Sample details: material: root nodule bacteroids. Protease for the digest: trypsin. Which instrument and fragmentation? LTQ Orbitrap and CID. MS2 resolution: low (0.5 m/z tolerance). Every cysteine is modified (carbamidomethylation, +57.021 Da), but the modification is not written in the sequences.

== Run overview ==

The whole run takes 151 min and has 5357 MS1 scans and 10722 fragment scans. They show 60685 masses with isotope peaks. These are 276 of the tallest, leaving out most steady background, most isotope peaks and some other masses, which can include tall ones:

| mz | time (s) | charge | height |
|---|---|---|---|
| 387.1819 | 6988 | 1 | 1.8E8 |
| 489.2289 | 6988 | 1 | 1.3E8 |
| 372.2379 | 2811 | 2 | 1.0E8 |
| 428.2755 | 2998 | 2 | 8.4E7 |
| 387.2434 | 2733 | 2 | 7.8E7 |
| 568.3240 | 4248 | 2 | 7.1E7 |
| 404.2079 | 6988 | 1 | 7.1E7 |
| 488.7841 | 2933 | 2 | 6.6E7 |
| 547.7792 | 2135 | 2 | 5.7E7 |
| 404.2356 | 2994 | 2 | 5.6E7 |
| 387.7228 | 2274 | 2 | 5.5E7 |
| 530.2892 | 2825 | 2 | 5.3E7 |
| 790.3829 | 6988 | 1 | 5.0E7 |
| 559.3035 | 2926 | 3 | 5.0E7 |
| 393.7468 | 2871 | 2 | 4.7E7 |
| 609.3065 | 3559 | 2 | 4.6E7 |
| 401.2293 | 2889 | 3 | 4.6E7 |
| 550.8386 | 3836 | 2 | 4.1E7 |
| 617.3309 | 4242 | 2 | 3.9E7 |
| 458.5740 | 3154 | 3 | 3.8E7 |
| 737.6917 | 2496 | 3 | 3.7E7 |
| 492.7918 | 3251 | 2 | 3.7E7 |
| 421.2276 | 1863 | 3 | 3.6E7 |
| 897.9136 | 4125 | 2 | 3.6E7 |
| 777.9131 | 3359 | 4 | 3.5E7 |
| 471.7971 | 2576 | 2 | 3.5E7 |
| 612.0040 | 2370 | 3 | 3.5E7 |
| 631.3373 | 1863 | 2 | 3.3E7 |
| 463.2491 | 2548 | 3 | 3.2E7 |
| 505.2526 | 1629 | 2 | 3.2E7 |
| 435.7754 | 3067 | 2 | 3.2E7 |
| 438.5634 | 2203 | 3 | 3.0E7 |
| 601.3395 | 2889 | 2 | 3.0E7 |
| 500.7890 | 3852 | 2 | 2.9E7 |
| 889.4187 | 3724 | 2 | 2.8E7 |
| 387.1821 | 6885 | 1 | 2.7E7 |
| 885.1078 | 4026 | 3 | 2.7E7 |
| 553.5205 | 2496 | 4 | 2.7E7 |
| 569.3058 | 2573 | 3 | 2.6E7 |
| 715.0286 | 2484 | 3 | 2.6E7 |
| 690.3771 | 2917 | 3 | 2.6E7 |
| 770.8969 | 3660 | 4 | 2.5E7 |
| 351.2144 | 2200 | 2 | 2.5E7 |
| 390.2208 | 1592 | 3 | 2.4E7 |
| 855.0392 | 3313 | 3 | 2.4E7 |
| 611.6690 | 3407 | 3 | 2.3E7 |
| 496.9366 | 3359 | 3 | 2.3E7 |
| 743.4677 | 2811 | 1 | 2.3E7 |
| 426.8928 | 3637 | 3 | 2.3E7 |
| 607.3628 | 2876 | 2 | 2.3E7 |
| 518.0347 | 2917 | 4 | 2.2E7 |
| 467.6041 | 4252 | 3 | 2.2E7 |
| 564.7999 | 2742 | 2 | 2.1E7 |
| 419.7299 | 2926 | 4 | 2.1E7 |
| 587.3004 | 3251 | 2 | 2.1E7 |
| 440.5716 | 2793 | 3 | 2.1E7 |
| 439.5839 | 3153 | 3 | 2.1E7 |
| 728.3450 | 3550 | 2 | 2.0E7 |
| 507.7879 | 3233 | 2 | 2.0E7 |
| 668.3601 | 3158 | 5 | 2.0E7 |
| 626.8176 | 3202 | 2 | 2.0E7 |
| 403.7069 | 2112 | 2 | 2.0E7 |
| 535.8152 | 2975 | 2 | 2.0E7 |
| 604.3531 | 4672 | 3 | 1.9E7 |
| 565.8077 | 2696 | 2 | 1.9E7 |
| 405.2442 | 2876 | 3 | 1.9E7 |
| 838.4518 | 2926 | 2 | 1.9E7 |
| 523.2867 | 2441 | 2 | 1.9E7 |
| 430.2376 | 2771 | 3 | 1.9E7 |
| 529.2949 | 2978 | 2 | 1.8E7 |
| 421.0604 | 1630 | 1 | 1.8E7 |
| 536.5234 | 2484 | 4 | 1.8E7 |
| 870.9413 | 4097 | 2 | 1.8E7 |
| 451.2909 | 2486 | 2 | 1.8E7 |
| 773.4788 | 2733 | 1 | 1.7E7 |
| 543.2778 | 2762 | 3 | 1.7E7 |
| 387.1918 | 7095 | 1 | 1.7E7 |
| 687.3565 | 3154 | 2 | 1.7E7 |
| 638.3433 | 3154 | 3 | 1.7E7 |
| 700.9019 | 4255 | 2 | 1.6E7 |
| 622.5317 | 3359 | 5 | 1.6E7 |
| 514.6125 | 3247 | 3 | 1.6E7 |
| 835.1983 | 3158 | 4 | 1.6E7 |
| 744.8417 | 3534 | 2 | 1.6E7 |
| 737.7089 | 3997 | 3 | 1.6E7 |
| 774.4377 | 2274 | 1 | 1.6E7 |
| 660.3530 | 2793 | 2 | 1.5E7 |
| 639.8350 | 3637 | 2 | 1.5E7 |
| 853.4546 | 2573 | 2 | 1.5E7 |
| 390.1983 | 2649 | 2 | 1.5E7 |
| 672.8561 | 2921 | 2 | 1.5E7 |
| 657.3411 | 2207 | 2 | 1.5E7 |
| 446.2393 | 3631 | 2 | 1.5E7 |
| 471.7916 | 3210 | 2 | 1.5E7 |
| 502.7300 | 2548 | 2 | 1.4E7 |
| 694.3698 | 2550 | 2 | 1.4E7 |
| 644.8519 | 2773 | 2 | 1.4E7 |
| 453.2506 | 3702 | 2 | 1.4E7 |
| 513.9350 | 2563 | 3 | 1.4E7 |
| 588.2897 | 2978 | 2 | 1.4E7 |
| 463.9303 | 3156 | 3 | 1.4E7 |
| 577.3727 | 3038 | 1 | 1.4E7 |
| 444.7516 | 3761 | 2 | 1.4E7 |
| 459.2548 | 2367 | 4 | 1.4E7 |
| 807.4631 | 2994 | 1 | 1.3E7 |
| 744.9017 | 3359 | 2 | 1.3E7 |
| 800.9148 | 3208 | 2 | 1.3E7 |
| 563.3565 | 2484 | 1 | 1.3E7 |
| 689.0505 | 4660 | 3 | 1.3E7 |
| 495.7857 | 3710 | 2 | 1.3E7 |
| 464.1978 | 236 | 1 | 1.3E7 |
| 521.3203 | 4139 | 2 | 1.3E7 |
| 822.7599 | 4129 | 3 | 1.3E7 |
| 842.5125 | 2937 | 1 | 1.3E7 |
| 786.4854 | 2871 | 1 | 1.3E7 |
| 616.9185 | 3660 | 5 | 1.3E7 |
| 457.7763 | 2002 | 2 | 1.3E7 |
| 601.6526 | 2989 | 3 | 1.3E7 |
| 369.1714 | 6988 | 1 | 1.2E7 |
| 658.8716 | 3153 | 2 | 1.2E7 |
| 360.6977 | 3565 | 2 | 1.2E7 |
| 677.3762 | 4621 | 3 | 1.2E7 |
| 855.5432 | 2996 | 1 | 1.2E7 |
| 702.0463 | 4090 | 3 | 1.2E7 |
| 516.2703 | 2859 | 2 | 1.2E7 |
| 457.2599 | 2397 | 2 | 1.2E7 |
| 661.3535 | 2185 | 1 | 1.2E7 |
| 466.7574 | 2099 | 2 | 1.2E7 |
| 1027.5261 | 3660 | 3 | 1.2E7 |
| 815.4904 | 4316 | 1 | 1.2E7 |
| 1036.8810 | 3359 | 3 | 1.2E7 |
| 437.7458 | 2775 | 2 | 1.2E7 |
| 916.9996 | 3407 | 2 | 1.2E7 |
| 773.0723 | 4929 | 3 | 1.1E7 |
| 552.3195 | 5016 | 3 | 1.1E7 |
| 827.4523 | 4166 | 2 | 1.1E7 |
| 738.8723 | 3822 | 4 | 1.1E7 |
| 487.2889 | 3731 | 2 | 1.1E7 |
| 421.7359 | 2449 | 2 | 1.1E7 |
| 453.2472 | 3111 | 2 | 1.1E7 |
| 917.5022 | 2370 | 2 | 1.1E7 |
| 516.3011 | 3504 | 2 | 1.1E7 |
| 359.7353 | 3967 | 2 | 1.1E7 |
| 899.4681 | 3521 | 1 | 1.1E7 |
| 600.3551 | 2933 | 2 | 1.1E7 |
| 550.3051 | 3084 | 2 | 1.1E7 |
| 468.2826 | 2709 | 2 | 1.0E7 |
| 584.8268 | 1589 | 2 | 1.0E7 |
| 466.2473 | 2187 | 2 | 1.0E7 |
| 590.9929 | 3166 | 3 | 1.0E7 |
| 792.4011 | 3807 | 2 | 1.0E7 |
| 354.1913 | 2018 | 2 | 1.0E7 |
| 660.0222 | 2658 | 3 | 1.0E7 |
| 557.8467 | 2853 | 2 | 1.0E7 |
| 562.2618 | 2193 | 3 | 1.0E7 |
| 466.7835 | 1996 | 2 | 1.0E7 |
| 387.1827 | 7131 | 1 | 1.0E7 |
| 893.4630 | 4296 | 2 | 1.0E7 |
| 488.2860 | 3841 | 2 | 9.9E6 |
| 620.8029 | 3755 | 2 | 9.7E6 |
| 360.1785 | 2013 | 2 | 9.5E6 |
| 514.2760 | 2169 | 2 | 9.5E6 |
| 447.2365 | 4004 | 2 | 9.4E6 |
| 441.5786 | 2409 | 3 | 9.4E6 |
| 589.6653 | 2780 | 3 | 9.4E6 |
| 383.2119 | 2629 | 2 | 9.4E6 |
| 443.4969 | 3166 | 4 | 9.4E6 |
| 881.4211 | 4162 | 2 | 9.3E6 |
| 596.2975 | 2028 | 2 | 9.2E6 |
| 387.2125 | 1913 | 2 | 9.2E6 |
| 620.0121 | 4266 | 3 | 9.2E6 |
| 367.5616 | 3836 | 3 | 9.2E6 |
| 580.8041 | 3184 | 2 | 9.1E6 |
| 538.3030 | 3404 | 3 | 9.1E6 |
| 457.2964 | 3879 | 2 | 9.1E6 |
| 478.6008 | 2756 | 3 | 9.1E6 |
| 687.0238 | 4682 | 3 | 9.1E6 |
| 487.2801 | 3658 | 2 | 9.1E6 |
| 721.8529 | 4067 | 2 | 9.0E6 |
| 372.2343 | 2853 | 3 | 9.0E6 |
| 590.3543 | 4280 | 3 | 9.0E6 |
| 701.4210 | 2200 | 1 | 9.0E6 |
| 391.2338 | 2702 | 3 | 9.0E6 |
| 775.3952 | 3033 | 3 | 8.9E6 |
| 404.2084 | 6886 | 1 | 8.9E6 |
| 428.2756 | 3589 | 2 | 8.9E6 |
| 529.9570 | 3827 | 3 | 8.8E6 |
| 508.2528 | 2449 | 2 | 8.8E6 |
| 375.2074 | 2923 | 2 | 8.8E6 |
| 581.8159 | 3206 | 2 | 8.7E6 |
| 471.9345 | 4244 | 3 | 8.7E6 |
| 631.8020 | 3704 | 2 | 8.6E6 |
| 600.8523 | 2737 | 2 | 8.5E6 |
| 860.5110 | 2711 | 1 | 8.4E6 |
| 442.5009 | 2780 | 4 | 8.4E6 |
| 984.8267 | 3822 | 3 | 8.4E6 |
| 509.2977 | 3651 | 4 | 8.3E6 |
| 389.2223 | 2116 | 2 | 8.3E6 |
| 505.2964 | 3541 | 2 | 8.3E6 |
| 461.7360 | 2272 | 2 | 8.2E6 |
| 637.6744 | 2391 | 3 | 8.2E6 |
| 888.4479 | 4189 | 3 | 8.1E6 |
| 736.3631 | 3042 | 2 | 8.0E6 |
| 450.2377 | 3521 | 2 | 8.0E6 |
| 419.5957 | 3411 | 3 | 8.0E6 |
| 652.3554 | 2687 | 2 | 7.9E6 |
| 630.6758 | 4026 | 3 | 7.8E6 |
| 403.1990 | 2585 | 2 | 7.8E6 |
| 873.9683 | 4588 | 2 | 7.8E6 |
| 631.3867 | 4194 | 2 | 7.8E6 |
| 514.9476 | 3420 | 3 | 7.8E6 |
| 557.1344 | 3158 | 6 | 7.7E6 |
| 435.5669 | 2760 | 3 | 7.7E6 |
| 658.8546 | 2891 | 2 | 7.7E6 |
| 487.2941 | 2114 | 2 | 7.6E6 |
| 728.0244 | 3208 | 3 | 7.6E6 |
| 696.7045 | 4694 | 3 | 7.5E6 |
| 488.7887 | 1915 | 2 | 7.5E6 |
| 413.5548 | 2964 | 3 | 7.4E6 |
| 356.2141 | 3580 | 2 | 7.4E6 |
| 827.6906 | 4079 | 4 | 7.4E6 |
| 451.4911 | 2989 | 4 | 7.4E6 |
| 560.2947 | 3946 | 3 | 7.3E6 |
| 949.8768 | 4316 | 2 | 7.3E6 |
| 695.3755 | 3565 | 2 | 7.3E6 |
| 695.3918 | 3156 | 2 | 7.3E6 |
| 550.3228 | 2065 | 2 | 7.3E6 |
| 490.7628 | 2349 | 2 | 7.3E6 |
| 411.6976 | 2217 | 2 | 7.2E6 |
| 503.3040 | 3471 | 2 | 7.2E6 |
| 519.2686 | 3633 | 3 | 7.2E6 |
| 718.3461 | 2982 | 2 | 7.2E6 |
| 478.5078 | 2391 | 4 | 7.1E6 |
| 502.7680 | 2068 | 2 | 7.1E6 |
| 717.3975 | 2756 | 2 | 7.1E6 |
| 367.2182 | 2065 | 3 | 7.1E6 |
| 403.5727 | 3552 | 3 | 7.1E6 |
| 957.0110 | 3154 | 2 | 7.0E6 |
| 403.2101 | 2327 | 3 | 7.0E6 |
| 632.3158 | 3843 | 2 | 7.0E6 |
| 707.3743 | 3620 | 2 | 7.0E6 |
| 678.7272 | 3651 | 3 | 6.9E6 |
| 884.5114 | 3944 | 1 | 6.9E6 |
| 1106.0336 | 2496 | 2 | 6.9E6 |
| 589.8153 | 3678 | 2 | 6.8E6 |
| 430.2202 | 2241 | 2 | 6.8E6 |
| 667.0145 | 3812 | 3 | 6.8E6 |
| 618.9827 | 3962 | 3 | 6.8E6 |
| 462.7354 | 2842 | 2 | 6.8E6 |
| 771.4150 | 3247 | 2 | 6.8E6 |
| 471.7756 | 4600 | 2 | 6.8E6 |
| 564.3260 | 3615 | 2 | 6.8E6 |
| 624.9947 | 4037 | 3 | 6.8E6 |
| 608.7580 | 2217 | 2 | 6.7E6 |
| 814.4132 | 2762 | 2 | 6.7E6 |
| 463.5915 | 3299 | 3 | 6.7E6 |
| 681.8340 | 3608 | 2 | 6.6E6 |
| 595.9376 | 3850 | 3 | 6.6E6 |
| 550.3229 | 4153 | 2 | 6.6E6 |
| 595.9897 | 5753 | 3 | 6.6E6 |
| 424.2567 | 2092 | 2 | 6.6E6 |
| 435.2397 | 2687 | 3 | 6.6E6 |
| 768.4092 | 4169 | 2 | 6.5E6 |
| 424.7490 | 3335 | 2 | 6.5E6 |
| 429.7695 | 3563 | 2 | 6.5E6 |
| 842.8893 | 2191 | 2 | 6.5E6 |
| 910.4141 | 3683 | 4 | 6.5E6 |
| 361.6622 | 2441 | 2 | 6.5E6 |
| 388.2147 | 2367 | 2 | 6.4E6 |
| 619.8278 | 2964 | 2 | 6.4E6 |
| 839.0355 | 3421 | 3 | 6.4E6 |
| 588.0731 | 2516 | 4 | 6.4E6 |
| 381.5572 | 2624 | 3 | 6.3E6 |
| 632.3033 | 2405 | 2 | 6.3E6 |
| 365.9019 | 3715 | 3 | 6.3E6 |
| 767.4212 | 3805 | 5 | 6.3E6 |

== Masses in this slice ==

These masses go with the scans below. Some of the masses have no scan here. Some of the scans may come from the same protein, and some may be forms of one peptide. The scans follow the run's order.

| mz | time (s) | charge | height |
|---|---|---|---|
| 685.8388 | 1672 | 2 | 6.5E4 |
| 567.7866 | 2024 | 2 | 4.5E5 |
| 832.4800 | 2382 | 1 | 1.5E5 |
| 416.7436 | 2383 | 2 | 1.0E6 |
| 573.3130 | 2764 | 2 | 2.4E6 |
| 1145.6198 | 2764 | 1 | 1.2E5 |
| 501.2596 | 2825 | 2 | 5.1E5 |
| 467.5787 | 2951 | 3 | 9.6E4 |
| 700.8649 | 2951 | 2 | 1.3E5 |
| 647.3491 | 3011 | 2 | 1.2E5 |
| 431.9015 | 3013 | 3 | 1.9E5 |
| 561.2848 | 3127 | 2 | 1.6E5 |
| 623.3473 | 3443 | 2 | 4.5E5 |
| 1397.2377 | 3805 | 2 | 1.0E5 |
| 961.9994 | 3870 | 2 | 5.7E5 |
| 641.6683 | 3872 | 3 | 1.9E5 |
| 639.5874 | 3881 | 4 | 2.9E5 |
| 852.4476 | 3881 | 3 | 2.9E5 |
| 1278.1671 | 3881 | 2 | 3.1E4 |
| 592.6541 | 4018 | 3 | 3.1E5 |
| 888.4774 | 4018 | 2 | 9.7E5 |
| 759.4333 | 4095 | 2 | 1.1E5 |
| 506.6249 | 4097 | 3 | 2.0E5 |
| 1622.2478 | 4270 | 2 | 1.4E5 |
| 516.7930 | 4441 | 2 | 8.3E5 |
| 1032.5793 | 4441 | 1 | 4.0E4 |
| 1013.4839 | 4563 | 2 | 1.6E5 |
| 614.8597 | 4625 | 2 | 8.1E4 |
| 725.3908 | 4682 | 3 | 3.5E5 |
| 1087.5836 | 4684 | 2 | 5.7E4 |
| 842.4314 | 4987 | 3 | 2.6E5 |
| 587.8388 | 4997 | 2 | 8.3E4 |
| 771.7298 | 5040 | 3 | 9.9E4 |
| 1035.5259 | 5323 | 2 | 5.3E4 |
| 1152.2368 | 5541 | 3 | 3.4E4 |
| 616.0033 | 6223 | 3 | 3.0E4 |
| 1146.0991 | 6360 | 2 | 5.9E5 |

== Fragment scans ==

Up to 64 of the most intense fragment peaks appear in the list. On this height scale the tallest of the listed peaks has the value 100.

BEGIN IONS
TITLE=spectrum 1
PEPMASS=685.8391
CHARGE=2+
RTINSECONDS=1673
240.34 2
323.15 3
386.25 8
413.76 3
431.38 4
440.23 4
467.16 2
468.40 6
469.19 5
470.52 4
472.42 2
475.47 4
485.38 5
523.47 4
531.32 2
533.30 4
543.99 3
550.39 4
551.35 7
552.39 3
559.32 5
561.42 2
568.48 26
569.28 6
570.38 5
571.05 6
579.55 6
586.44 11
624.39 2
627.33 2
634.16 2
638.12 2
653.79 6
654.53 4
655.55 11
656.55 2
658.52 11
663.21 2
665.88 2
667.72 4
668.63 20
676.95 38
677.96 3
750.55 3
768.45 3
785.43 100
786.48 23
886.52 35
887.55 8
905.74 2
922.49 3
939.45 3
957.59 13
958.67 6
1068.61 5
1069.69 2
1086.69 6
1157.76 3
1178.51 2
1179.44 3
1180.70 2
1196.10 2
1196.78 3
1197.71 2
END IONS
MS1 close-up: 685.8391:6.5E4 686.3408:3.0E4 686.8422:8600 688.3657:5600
Matched peaks:
785.43	y6
676.95	precursor-H2O++
886.52	y7
568.48	b6-H2O
786.48	y6 isotope
957.59	y8
586.44	b6
887.55	y7 isotope
386.25	a4
579.55	y10++
468.40	b5-NH3
1086.69	y9
958.67	y8 isotope
485.38	b5
559.32	y4
431.38	y3
922.49	b9-H2O
543.99	y9++
1196.78	b11
1157.76	y10
768.45	y6-NH3
1197.71	b11 isotope
Peptide matches:
1. VNAEATPEQQQR	very strong, 99%

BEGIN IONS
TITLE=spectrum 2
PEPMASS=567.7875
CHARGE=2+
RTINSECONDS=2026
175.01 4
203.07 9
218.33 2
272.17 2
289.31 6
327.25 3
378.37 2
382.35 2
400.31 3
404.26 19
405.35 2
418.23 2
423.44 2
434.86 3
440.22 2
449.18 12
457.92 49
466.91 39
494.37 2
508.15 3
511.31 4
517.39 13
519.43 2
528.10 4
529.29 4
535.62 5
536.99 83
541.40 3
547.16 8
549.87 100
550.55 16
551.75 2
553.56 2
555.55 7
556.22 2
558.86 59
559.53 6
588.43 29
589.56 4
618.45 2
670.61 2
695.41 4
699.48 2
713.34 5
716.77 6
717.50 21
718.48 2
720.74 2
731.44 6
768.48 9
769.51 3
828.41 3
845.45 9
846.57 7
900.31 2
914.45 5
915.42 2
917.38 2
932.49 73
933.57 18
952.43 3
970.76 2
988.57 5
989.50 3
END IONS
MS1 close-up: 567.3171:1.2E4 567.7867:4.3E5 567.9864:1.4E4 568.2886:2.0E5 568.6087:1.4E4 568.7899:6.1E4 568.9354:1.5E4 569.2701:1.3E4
Matched peaks:
932.49	y9
558.86	precursor-H2O++
457.92	y9-H2O++
466.91	y9++
588.43	y6
717.50	y7
404.26	y4
933.57	y9 isotope
517.39	y5
845.45	y8
203.07	b2
731.44	b7
289.31	y3
914.45	y9-H2O
988.57	b10
713.34	b7-H2O
589.56	y6 isotope
400.31	b4-H2O
989.50	b10 isotope
917.38	b9
718.48	y7 isotope
423.44	y8++
618.45	b6
699.48	y7-H2O
418.23	b4
405.35	y4 isotope
Peptide matches:
1. TTSQEAIDAAK	very strong, 99%

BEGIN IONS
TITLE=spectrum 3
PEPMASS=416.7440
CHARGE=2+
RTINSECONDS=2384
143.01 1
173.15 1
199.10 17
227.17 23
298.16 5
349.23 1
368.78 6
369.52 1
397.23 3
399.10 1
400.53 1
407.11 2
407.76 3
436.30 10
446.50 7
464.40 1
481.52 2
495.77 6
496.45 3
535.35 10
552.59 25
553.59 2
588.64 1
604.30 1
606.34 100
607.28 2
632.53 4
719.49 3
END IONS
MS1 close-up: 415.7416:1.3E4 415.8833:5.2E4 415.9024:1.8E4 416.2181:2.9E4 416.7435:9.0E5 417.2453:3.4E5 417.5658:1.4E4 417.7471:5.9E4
Matched peaks:
606.34	y6
227.17	b2
199.10	a2
535.35	y5
436.30	y4
298.16	b3
397.23	b4
407.76	precursor-H2O++
719.49	y7
607.28	y6 isotope
349.23	y3
Peptide matches:
1. LLAVSSDK	very strong, 99%

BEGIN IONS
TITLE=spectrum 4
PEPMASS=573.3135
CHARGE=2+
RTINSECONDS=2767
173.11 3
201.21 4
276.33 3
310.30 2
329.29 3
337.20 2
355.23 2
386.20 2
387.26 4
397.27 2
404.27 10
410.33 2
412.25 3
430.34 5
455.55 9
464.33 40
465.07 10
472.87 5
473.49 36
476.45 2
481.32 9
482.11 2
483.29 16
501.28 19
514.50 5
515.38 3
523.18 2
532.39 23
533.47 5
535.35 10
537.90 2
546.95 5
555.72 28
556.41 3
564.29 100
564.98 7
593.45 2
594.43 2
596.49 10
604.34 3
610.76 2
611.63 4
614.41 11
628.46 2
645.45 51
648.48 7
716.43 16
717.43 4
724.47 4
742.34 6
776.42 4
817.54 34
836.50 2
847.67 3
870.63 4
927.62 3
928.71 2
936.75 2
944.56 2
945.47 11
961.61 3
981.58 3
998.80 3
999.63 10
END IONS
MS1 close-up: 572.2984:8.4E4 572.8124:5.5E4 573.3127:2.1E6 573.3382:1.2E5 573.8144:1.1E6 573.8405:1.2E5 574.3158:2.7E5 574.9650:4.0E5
Matched peaks:
564.29	precursor-H2O++
645.45	y5
464.33	y8-H2O++
473.49	y8++
817.54	y7
532.39	y4
501.28	b5
716.43	y6
483.29	b5-H2O
614.41	b6
945.47	y8
999.63	b9
404.27	y3
596.49	b6-H2O
742.34	b7
533.47	y4 isotope
430.34	b4
717.43	y6 isotope
870.63	b8
201.21	b2
387.26	y3-NH3
724.47	b7-H2O
927.62	y8-H2O
412.25	b4-H2O
173.11	a2
329.29	b3
981.58	b9-H2O
276.33	y2
386.20	y3-H2O
928.71	y8-H2O isotope
Peptide matches:
1. SLQTALQQEK	very strong, 99%

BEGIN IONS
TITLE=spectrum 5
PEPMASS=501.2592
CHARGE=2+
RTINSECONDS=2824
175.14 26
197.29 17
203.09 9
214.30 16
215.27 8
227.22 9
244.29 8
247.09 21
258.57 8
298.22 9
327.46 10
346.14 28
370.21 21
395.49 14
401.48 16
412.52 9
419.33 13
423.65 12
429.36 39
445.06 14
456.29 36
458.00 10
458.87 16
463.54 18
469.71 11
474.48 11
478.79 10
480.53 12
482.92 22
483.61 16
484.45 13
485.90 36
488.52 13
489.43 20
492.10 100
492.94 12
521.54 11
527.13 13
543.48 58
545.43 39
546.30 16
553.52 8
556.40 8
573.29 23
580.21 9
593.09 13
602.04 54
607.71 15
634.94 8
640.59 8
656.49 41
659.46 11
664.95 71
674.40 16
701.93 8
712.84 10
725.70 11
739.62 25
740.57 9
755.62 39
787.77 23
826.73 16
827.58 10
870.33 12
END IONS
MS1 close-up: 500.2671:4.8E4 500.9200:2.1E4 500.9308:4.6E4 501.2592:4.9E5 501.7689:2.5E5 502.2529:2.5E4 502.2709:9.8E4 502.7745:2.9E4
Matched peaks:
492.10	precursor-H2O++
543.48	y5
656.49	y6
429.36	y4
755.62	y7
346.14	b3
573.29	b5
247.09	b2
Peptide matches:
1. MDVLNPNAK	moderate, 75%
2. something unlisted	very weak, 25%

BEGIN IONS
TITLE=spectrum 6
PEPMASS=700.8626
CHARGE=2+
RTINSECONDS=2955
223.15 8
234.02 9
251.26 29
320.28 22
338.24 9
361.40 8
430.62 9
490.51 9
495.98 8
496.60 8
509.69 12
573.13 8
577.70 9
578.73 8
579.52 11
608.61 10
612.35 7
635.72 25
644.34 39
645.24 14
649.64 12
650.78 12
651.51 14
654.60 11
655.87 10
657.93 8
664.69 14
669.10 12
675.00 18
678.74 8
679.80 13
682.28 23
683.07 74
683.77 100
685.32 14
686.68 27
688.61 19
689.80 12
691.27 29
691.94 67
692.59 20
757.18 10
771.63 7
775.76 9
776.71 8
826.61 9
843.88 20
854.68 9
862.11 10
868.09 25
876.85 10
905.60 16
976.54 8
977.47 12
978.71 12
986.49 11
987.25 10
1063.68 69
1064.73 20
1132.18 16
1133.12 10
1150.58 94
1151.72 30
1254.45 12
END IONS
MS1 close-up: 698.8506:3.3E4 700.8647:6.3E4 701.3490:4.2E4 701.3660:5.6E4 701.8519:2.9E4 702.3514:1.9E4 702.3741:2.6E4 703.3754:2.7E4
Matched peaks:
1150.58	y10
1063.68	y9
691.94	precursor-H2O++
644.34	y11++
1151.72	y10 isotope
251.26	b2
320.28	b3-H2O
1064.73	y9 isotope
905.60	y7
579.52	b6-H2O
490.51	y4
338.24	b3
361.40	y3
976.54	y8
496.60	b5
223.15	a2
Peptide matches:
1. LHSSATWQETLK	very strong, 99%

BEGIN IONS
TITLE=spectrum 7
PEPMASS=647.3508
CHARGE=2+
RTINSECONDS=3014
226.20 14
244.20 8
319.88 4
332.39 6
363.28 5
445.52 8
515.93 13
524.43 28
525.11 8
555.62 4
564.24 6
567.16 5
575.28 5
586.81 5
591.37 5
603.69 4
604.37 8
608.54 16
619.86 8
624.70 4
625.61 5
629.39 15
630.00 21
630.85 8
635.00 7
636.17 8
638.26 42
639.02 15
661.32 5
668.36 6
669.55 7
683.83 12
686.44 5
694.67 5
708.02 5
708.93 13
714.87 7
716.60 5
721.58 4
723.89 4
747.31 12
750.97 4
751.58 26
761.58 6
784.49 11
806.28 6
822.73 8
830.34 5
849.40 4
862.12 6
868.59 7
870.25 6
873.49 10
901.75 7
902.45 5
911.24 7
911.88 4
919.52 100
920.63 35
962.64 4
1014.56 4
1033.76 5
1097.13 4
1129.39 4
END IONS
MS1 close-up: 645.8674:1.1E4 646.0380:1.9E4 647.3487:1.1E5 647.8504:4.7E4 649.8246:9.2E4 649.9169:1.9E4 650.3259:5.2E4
Matched peaks:
919.52	y8
638.26	precursor-H2O++
920.63	y8 isotope
524.43	y9++
608.54	y5
445.52	y4
244.20	y2-NH3
822.73	y7
901.75	y8-H2O
669.55	b6-NH3
332.39	y3
686.44	b6
1033.76	b9
721.58	y6
962.64	b8
Peptide matches:
1. MDKPTLYIANK	very strong, 99%

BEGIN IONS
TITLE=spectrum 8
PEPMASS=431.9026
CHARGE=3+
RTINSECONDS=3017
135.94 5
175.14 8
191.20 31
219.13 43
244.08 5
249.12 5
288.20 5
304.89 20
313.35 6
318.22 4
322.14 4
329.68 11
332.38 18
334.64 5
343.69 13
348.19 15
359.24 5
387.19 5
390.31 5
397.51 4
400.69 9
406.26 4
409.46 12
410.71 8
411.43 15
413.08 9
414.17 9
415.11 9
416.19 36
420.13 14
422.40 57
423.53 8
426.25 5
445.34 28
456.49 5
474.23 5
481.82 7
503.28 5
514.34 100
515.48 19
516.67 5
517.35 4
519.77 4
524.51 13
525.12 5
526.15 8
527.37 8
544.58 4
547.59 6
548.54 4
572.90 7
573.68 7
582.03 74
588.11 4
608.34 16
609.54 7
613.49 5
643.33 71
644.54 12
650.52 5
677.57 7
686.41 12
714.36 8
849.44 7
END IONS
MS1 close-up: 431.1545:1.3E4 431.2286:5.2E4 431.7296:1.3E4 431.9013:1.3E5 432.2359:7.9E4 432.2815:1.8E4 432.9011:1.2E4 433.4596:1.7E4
The same neutral mass as scan 7, in a different charge state and at about the same time. The peaks in common include scan 7's b6, y3, y4, y5 and y9++.
Matched peaks:
582.03	y10++
219.13	a2
416.19	b7-H2O++
445.34	y4
304.89	y5++
332.38	y3
608.34	y5
343.69	b6++
524.51	y9++
686.41	b6
849.44	b7
609.54	y5 isotope
481.82	b8++
517.35	b9++
Peptide matches:
1. MDKPTLYIANK	very strong, 99%

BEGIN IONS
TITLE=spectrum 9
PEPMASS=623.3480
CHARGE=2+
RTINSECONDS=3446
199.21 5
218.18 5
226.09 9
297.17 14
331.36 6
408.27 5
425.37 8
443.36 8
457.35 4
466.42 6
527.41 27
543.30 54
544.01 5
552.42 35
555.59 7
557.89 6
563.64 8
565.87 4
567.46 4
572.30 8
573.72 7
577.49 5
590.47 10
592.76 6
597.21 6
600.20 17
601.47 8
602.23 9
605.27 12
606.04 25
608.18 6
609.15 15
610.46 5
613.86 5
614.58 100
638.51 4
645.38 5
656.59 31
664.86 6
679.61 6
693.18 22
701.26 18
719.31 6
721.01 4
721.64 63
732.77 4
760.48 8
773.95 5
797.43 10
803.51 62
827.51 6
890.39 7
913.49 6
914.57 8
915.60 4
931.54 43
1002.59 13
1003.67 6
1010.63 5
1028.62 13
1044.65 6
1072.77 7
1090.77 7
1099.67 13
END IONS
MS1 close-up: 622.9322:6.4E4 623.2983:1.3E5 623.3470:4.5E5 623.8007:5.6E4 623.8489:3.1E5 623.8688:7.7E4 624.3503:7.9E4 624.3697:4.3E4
Matched peaks:
614.58	precursor-H2O++
803.51	y7
931.54	y8
552.42	y10++
656.59	y6
527.41	y5
297.17	b4-H2O
1028.62	b10
1002.59	y9
1099.67	b11
590.47	b6
226.09	b3-H2O
443.36	b5
572.30	b6-H2O
425.37	b5-H2O
914.57	y8-NH3
719.31	b7
331.36	y3
913.49	y8-H2O
1003.67	y9 isotope
466.42	y8++
1010.63	b10-H2O
218.18	y2
638.51	y6-H2O
Peptide matches:
1. AATAQFEPVLAK	very strong, 99%

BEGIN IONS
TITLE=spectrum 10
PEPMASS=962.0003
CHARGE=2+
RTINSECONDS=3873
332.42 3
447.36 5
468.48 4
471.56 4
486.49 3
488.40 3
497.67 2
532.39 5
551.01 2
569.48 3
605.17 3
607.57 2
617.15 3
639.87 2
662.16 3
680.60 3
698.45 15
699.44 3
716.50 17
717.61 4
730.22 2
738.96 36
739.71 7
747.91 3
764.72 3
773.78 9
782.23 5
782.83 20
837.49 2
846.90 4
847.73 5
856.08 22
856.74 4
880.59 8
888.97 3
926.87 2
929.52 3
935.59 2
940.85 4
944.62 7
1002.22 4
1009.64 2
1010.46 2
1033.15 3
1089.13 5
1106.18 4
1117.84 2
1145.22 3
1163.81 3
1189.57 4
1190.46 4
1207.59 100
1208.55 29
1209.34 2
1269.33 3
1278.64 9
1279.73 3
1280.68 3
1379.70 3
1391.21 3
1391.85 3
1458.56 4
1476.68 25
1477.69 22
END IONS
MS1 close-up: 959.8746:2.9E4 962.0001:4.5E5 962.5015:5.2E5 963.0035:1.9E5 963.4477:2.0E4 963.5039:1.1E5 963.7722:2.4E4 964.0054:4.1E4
Matched peaks:
1207.59	y11
738.96	y14++
1208.55	y11 isotope
1476.68	y14
1477.69	y14 isotope
856.08	y16++
782.83	y15++
716.50	b7
698.45	b7-H2O
773.78	y15-H2O++
1278.64	y12
880.59	y8
532.39	y5
447.36	b4
1391.85	b13
1279.73	y12 isotope
1379.70	y13
639.87	y12++
1009.64	y9
Peptide matches:
1. IVFSPTAPTEYNASLNAK	very strong, 99%

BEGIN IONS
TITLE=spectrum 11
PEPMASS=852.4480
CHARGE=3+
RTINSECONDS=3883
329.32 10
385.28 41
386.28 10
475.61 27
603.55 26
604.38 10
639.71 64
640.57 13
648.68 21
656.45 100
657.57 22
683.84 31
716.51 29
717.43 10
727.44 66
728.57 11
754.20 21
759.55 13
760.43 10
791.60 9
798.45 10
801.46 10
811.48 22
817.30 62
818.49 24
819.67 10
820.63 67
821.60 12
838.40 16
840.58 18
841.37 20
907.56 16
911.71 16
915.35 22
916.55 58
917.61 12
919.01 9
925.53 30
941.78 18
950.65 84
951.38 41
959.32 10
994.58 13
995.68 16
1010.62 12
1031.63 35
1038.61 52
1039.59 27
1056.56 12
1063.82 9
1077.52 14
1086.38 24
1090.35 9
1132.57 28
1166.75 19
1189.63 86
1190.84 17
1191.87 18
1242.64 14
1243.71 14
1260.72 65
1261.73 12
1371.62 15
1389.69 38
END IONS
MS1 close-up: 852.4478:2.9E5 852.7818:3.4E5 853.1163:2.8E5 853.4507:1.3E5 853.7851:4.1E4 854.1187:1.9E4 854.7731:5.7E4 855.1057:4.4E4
Matched peaks:
656.45	b6
1189.63	y10
950.65	y17++
820.63	b16++
727.44	b7
1260.72	y11
817.30	y6
916.55	y7
1038.61	b10
385.28	b3
1389.69	y12
1031.63	y8
683.84	b13++
925.53	b9
716.51	y5
1132.57	y9
475.61	b14+++
1039.59	b10 isotope
818.49	y6 isotope
1086.38	y20++
915.35	y16++
657.57	b6 isotope
811.48	b16-H2O++
648.68	b12++
754.20	b15-H2O++
1166.75	b11
911.71	b18-H2O++
907.56	b9-H2O
1242.64	y11-H2O
1243.71	y11-H2O isotope
759.55	y13++
1010.62	a10
1261.73	y11 isotope
917.61	y7 isotope
728.57	b7 isotope
717.43	y5 isotope
386.28	b3 isotope
Peptide matches:
1. RIDGVDAPTLKEAGTDVTIQNWR	very strong, 99%

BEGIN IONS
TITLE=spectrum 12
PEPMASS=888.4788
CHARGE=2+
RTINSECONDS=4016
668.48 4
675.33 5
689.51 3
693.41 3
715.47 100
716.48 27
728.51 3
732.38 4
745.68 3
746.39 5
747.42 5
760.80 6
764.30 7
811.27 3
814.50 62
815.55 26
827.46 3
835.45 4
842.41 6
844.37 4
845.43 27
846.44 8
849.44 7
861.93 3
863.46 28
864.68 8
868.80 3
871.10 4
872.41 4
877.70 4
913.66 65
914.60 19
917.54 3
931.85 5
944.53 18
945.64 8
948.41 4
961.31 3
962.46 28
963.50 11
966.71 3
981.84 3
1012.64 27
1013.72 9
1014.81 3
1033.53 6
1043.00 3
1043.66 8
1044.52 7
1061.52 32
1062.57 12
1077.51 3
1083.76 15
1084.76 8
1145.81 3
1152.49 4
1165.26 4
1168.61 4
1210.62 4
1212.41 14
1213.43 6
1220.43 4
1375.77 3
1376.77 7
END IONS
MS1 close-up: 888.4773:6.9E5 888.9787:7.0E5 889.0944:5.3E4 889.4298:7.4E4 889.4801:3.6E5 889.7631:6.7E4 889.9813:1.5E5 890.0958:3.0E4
Matched peaks:
715.47	y7
913.66	y9
814.50	y8
1061.52	b10
962.46	b9
863.46	b8
1012.64	y10
845.43	b8-H2O
716.48	y7 isotope
815.55	y8 isotope
914.60	y9 isotope
944.53	b9-H2O
1083.76	y11
1062.57	b10 isotope
963.50	b9 isotope
1013.72	y10 isotope
1043.66	b10-H2O
945.64	b9-H2O isotope
846.44	b8-H2O isotope
1084.76	y11 isotope
764.30	b7
1044.52	b10-H2O isotope
675.33	b6-H2O
746.39	b7-H2O
1375.77	y13
693.41	b6
Peptide matches:
1. LTGEYEAVVVPAASEIK	strong, 90%

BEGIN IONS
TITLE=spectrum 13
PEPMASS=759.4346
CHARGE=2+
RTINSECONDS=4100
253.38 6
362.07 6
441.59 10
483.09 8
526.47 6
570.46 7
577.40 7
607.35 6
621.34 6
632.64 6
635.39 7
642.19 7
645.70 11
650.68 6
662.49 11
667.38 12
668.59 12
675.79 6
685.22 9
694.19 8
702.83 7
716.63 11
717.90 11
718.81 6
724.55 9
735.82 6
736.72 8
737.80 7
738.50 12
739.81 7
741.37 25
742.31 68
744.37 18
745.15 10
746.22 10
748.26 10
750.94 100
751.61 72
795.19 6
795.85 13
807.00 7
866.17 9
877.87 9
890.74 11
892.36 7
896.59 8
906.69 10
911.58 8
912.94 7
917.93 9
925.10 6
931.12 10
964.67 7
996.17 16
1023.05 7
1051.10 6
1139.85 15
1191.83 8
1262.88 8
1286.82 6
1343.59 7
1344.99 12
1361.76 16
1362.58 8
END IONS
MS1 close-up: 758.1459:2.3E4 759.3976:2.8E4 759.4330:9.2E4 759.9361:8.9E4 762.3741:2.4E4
Matched peaks:
1361.76	y13
1139.85	b11
795.85	b7
667.38	b6
441.59	b4
1362.58	y13 isotope
1262.88	y12
1191.83	y11
607.35	y6-NH3
650.68	b6-NH3
1286.82	b12
526.47	a5
Peptide matches:
1. RVANLLQVSSAFGR	very strong, 99%

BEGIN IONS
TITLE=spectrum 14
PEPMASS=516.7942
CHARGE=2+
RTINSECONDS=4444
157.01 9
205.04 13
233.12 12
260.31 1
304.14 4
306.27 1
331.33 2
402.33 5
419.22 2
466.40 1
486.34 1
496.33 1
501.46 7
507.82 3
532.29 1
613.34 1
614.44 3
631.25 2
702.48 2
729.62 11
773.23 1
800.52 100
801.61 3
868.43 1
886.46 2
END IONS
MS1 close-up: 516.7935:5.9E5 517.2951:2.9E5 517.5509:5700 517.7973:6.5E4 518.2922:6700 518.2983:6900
Matched peaks:
800.52	y8
205.04	a2
233.12	b2
729.62	y7
501.46	y5
402.33	y4
304.14	b3
614.44	y6
507.82	precursor-H2O++
801.61	y8 isotope
886.46	b9
419.22	b4
331.33	y3
702.48	b7
532.29	b5
260.31	y2
613.34	b6-H2O
Peptide matches:
1. TMADLVAALK	very strong, 99%

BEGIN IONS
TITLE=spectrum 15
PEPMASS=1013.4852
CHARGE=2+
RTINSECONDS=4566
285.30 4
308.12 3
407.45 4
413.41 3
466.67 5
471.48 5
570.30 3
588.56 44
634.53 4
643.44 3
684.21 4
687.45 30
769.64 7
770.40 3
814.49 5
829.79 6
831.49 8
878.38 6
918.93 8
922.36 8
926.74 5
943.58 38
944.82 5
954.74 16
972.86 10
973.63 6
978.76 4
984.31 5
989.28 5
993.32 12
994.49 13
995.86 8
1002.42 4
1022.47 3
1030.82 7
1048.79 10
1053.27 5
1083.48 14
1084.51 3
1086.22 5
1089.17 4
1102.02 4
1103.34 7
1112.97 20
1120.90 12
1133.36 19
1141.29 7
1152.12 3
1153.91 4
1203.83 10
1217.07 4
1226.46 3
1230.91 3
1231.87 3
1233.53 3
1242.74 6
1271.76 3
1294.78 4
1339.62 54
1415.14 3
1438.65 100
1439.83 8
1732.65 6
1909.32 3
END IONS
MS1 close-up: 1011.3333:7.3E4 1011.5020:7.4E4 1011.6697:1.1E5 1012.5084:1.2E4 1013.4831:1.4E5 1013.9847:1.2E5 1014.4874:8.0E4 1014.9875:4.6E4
Matched peaks:
1438.65	b12
1339.62	b11
588.56	y5
943.58	b8
687.45	y6
1083.48	y9
814.49	b7
1022.47	b9-H2O
1084.51	y9 isotope
1226.46	b10
Peptide matches:
1. WEEAARAEPWIVPEDEV	strong, 90%

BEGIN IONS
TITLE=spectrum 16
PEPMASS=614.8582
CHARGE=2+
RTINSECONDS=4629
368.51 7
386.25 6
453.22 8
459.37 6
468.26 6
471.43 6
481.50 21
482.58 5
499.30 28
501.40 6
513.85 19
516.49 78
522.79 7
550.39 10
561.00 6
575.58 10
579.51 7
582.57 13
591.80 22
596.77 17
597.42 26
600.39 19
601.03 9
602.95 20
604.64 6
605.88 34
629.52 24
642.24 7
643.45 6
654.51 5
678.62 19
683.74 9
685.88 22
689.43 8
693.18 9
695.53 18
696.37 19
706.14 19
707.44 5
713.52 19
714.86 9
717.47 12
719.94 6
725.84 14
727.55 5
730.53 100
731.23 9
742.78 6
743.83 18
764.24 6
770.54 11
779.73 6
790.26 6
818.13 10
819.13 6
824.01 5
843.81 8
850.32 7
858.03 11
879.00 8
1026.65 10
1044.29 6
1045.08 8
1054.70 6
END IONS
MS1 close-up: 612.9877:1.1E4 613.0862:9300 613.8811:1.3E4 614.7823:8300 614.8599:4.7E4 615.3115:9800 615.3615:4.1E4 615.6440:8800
Matched peaks:
730.53	y6
516.49	y4
605.88	precursor-H2O++
499.30	b5
629.52	y5
713.52	b7
600.39	b6
695.53	b7-H2O
1026.65	y9-H2O or a10
579.51	y10++
386.25	b4
1054.70	b10
Peptide matches:
1. ALNSLTLPMIR	very strong, 99%

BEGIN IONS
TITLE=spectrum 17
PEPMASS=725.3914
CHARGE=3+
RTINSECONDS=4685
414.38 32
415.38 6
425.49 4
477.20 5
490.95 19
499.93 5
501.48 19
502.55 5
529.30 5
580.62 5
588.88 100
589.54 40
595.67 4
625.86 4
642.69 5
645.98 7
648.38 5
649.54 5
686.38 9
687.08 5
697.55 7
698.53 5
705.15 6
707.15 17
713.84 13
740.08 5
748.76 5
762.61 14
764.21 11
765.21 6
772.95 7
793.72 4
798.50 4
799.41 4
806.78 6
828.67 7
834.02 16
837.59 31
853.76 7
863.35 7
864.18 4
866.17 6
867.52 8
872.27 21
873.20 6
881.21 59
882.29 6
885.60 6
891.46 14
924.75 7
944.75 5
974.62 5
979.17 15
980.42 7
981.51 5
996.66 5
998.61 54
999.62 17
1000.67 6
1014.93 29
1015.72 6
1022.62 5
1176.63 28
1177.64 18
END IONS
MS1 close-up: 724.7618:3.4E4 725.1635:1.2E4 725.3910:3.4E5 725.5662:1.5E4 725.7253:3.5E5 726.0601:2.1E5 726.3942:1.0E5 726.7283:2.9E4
Matched peaks:
588.88	y11++
881.21	b16++
998.61	b9
414.38	y4
837.59	b15++
1014.93	b19++ or y19-H2O++
1176.63	y11
872.27	b16-H2O++
501.48	y5
1177.64	y11 isotope
707.15	b13++
999.62	b9 isotope
979.17	b18++
891.46	y8
762.61	y7
764.21	b14++
867.52	b8-H2O
697.55	b6
415.38	y4 isotope
885.60	b8
1022.62	y9
502.55	y5 isotope
648.38	y6
798.50	b7
Peptide matches:
1. KQLVDITSLPGMENFSPVAK	very strong, 99%

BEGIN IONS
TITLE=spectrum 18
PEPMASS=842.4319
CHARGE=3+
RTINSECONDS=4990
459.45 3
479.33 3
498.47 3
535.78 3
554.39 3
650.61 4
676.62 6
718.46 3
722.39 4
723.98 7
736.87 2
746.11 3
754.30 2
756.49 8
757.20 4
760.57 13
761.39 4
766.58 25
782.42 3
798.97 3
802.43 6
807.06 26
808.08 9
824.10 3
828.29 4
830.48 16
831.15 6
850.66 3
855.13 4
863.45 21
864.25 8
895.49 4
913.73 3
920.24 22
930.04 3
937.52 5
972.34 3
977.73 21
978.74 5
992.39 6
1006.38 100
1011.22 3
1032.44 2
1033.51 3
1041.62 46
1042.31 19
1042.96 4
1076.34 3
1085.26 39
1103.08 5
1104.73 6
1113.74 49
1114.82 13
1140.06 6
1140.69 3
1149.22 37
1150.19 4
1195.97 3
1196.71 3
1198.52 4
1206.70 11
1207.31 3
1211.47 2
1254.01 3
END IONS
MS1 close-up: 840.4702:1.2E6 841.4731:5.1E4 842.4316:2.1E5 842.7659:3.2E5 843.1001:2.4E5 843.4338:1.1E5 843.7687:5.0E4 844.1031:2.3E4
Matched peaks:
1006.38	y17++
1113.74	y20++
1041.62	y18++
1085.26	y19++
1149.22	y21++
807.06	y13++
766.58	y21+++
920.24	y15++
863.45	y14++
977.73	y16++
760.57	y21-H2O+++
1206.70	y22++
756.49	y12++
676.62	y11++
895.49	b10-H2O
Peptide matches:
1. LDAGSAGDIITCRPFTSLELFNK	very strong, 99%

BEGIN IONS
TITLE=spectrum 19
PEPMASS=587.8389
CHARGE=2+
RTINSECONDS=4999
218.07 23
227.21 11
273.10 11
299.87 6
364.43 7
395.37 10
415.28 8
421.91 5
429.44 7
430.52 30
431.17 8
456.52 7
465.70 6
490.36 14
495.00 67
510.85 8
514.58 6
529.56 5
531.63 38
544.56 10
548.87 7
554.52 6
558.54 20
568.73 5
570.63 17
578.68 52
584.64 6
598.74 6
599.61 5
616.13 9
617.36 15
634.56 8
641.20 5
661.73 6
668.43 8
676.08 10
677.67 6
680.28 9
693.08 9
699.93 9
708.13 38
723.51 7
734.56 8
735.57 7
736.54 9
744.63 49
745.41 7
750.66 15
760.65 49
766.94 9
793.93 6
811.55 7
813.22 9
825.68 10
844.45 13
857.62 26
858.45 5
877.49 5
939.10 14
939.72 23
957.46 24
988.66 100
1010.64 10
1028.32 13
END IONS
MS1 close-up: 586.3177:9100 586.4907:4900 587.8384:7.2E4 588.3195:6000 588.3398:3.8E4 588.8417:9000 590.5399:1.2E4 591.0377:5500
Matched peaks:
988.66	y8
495.00	y8++
578.68	precursor-H2O++
744.63	y6
430.52	y4
857.62	y7
957.46	b8
939.72	b8-H2O
218.07	y2
558.54	y5
617.36	b5
844.45	b7
1010.64	b9-H2O
544.56	y9++
431.17	b4
429.44	y7++
858.45	y7 isotope
Peptide matches:
1. SVMIWQVLAK	very strong, 99%

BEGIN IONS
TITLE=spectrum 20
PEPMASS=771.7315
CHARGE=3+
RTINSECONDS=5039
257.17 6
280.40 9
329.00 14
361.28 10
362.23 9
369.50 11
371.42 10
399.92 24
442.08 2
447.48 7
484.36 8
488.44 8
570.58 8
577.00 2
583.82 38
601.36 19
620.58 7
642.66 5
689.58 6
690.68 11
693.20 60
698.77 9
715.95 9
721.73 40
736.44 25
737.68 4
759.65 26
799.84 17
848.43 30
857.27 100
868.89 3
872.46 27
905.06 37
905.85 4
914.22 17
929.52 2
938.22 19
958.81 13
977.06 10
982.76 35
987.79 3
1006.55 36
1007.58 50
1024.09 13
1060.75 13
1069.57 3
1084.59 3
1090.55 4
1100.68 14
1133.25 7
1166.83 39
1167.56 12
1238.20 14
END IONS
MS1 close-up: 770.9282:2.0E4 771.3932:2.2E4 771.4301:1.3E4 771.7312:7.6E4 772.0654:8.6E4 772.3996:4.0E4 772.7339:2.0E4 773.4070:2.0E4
Matched peaks:
857.27	y16++
693.20	y12++
721.73	y13++
1166.83	y10
583.82	y10++
1006.55	y18++
872.46	b8
601.36	b5
799.84	y15++
1100.68	y20++
488.44	b4
1069.57	y9
929.52	b9
Peptide matches:
1. IGMWLDGVGFAPPIENPEKSR	strong, 90%

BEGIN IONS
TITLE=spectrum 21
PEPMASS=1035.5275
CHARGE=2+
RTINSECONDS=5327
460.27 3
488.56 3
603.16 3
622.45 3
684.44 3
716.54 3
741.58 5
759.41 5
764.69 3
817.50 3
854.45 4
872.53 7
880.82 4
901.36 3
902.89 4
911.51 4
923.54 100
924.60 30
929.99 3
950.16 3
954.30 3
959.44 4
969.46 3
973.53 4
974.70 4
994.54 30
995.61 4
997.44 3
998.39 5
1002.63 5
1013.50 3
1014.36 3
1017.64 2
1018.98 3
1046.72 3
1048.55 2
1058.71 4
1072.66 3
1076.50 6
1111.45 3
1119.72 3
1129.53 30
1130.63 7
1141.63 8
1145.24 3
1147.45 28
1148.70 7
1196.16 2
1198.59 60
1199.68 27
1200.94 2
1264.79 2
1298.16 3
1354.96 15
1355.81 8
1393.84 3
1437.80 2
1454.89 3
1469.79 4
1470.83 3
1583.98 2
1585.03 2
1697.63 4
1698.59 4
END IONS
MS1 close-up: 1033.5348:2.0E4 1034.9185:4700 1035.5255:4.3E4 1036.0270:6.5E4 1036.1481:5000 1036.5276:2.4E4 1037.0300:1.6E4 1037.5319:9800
Matched peaks:
923.54	y8
1198.59	y11
994.54	y9
1129.53	b11-H2O
924.60	y8 isotope
1147.45	b11
1199.68	y11 isotope
1354.96	y13
1355.81	y13 isotope
1141.63	y10
1130.63	b11-H2O isotope
872.53	b8
1076.50	b10
995.61	y9 isotope
911.51	b9-H2O
854.45	b8-H2O
1469.79	y14
1454.89	b14
1470.83	y14 isotope
716.54	b6
460.27	a4
1583.98	b15
1048.55	a10
1585.03	b15 isotope
Peptide matches:
1. IGMWLDGVGFAPPIENPEK	very strong, 99%

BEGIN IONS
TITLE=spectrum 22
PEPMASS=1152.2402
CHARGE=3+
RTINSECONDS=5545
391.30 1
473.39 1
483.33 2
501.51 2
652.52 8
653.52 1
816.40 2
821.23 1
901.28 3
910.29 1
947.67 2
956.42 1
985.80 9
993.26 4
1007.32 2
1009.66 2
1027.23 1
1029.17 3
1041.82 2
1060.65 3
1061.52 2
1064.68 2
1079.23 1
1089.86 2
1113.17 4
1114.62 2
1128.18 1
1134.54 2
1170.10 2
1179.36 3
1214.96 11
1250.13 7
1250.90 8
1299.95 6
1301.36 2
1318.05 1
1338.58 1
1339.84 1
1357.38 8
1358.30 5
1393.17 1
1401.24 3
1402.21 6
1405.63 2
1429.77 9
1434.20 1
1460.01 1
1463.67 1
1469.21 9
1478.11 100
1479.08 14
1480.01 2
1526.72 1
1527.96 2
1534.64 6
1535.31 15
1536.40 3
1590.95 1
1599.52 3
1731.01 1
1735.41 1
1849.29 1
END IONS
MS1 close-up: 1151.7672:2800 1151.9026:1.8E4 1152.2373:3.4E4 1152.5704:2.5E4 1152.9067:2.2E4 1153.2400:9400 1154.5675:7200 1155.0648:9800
Matched peaks: no assignments
Peptide matches: no confident match

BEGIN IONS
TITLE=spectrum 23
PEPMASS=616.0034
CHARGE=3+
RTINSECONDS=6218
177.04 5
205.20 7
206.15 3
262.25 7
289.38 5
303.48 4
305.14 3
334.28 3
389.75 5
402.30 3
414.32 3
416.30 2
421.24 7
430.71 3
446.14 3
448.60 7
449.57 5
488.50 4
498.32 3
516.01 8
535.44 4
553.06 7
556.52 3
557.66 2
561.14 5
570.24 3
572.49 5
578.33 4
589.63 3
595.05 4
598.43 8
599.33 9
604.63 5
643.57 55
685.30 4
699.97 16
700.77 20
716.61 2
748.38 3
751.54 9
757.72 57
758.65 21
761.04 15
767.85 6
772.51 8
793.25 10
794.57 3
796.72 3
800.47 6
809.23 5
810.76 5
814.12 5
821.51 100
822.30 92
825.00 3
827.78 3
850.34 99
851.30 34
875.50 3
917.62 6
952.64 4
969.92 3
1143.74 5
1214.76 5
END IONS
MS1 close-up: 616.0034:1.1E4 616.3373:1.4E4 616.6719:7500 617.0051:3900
Matched peaks:
821.51	y15++
850.34	y16++
757.72	y13++
643.57	y11++
699.97	y12++
793.25	y14++
516.01	y8++
772.51	b15++
598.43	y5-H2O
262.25	b3
205.20	b2
917.62	y7
1214.76	y10
1143.74	y9
572.49	y9++
303.48	y2
414.32	y3-H2O
Peptide matches:
1. FGGADIAALLWDAIERK	very strong, 99%

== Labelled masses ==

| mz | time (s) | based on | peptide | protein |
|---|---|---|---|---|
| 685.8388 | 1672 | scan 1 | VNAEATPEQQQR | ABC transporter substrate-binding protein (A0A154IHW5) |
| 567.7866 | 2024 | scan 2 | TTSQEAIDAAK | ABC transporter substrate-binding protein (A0A154IHW5) |
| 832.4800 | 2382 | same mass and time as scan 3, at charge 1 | LLAVSSDK | C4-dicarboxylate ABC transporter substrate-binding protein (A0A154IRY9) |
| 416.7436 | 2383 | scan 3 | LLAVSSDK | C4-dicarboxylate ABC transporter substrate-binding protein (A0A154IRY9) |
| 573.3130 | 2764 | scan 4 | SLQTALQQEK | C4-dicarboxylate ABC transporter substrate-binding protein (A0A154IRY9) |
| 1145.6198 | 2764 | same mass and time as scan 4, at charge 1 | SLQTALQQEK | C4-dicarboxylate ABC transporter substrate-binding protein (A0A154IRY9) |
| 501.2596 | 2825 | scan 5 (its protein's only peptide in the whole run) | MDVLNPNAK (uncertain) | mntH, if the peptide is right (rests on one peptide) |
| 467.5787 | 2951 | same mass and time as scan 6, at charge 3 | LHSSATWQETLK | C4-dicarboxylate ABC transporter substrate-binding protein (A0A154IRY9) |
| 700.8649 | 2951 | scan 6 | LHSSATWQETLK | C4-dicarboxylate ABC transporter substrate-binding protein (A0A154IRY9) |
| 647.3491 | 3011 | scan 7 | MDKPTLYIANK | Glutathione S-transferase (A0A6P0BVI8) |
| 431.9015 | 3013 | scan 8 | MDKPTLYIANK | Glutathione S-transferase (A0A6P0BVI8) |
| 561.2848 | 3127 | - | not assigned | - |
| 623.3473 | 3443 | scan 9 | AATAQFEPVLAK | ABC transporter substrate-binding protein (A0A154IHW5) |
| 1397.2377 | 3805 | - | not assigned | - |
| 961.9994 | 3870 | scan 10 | IVFSPTAPTEYNASLNAK | Probable sugar-binding periplasmic protein (A0A2Z4YDR5) |
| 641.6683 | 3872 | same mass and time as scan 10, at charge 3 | IVFSPTAPTEYNASLNAK | Probable sugar-binding periplasmic protein (A0A2Z4YDR5) |
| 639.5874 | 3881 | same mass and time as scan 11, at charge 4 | RIDGVDAPTLKEAGTDVTIQNWR | C4-dicarboxylate ABC transporter substrate-binding protein (A0A154IRY9) |
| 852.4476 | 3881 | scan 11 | RIDGVDAPTLKEAGTDVTIQNWR | C4-dicarboxylate ABC transporter substrate-binding protein (A0A154IRY9) |
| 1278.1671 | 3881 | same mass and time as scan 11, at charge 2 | RIDGVDAPTLKEAGTDVTIQNWR | C4-dicarboxylate ABC transporter substrate-binding protein (A0A154IRY9) |
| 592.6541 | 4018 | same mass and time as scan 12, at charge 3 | LTGEYEAVVVPAASEIK | C4-dicarboxylate ABC transporter substrate-binding protein (A0A154IRY9) |
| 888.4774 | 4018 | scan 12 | LTGEYEAVVVPAASEIK | C4-dicarboxylate ABC transporter substrate-binding protein (A0A154IRY9) |
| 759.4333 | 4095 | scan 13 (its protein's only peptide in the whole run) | RVANLLQVSSAFGR | Phytanoyl-CoA dioxygenase (A0A179BFY0) (rests on one peptide) |
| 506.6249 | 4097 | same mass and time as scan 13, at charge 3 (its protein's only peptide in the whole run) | RVANLLQVSSAFGR | Phytanoyl-CoA dioxygenase (A0A179BFY0) (rests on one peptide) |
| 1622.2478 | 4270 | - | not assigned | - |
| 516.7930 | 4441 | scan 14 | TMADLVAALK | C4-dicarboxylate ABC transporter substrate-binding protein (A0A154IRY9) |
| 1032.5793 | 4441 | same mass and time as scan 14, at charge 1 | TMADLVAALK | C4-dicarboxylate ABC transporter substrate-binding protein (A0A154IRY9) |
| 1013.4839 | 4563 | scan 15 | WEEAARAEPWIVPEDEV | Glutathione S-transferase (A0A6P0BVI8) |
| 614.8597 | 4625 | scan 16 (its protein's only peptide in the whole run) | ALNSLTLPMIR | 3-hydroxyisobutyryl-CoA hydrolase (A0A154IH60) (rests on one peptide) |
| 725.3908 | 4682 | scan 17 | KQLVDITSLPGMENFSPVAK | Probable sugar-binding periplasmic protein (A0A2Z4YDR5) |
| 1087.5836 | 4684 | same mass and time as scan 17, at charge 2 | KQLVDITSLPGMENFSPVAK | Probable sugar-binding periplasmic protein (A0A2Z4YDR5) |
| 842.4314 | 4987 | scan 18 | LDAGSAGDIITCRPFTSLELFNK | Probable sugar-binding periplasmic protein (A0A2Z4YDR5) |
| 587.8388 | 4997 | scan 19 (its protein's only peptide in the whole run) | SVMIWQVLAK | DUF992 domain-containing protein (A0A179BHA9) (rests on one peptide) |
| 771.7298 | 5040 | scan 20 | IGMWLDGVGFAPPIENPEKSR | ABC transporter substrate-binding protein (A0A154IHW5) |
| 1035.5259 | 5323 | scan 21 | IGMWLDGVGFAPPIENPEK | ABC transporter substrate-binding protein (A0A154IHW5) |
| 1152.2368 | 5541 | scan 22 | not assigned | - |
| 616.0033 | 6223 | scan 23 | FGGADIAALLWDAIERK | gshB |
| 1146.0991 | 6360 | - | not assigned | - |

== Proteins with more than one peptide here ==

- Scans 1, 2, 9, 20 and 21: 5 peptides of ABC transporter substrate-binding protein (A4A59_22570, A0A154IHW5). These scans cover residues 72-83, 237-247, 278-298 and 428-439 of its 442 residues.
- Scans 3, 4, 6, 11, 12 and 14: 6 peptides of C4-dicarboxylate ABC transporter substrate-binding protein (A4A59_06770, A0A154IRY9). These scans cover residues 41-50, 112-138, 214-244 and 267-278 of its 314 residues.
- Scans 7, 8 and 15: 2 peptides of Glutathione S-transferase (GR204_28840, A0A6P0BVI8). These scans cover residues 1-11 and 199-215 of its 215 residues.
- Scans 10, 17 and 18: 3 peptides of Probable sugar-binding periplasmic protein (DLJ82_1515, A0A2Z4YDR5). These scans cover residues 59-119 of its 418 residues.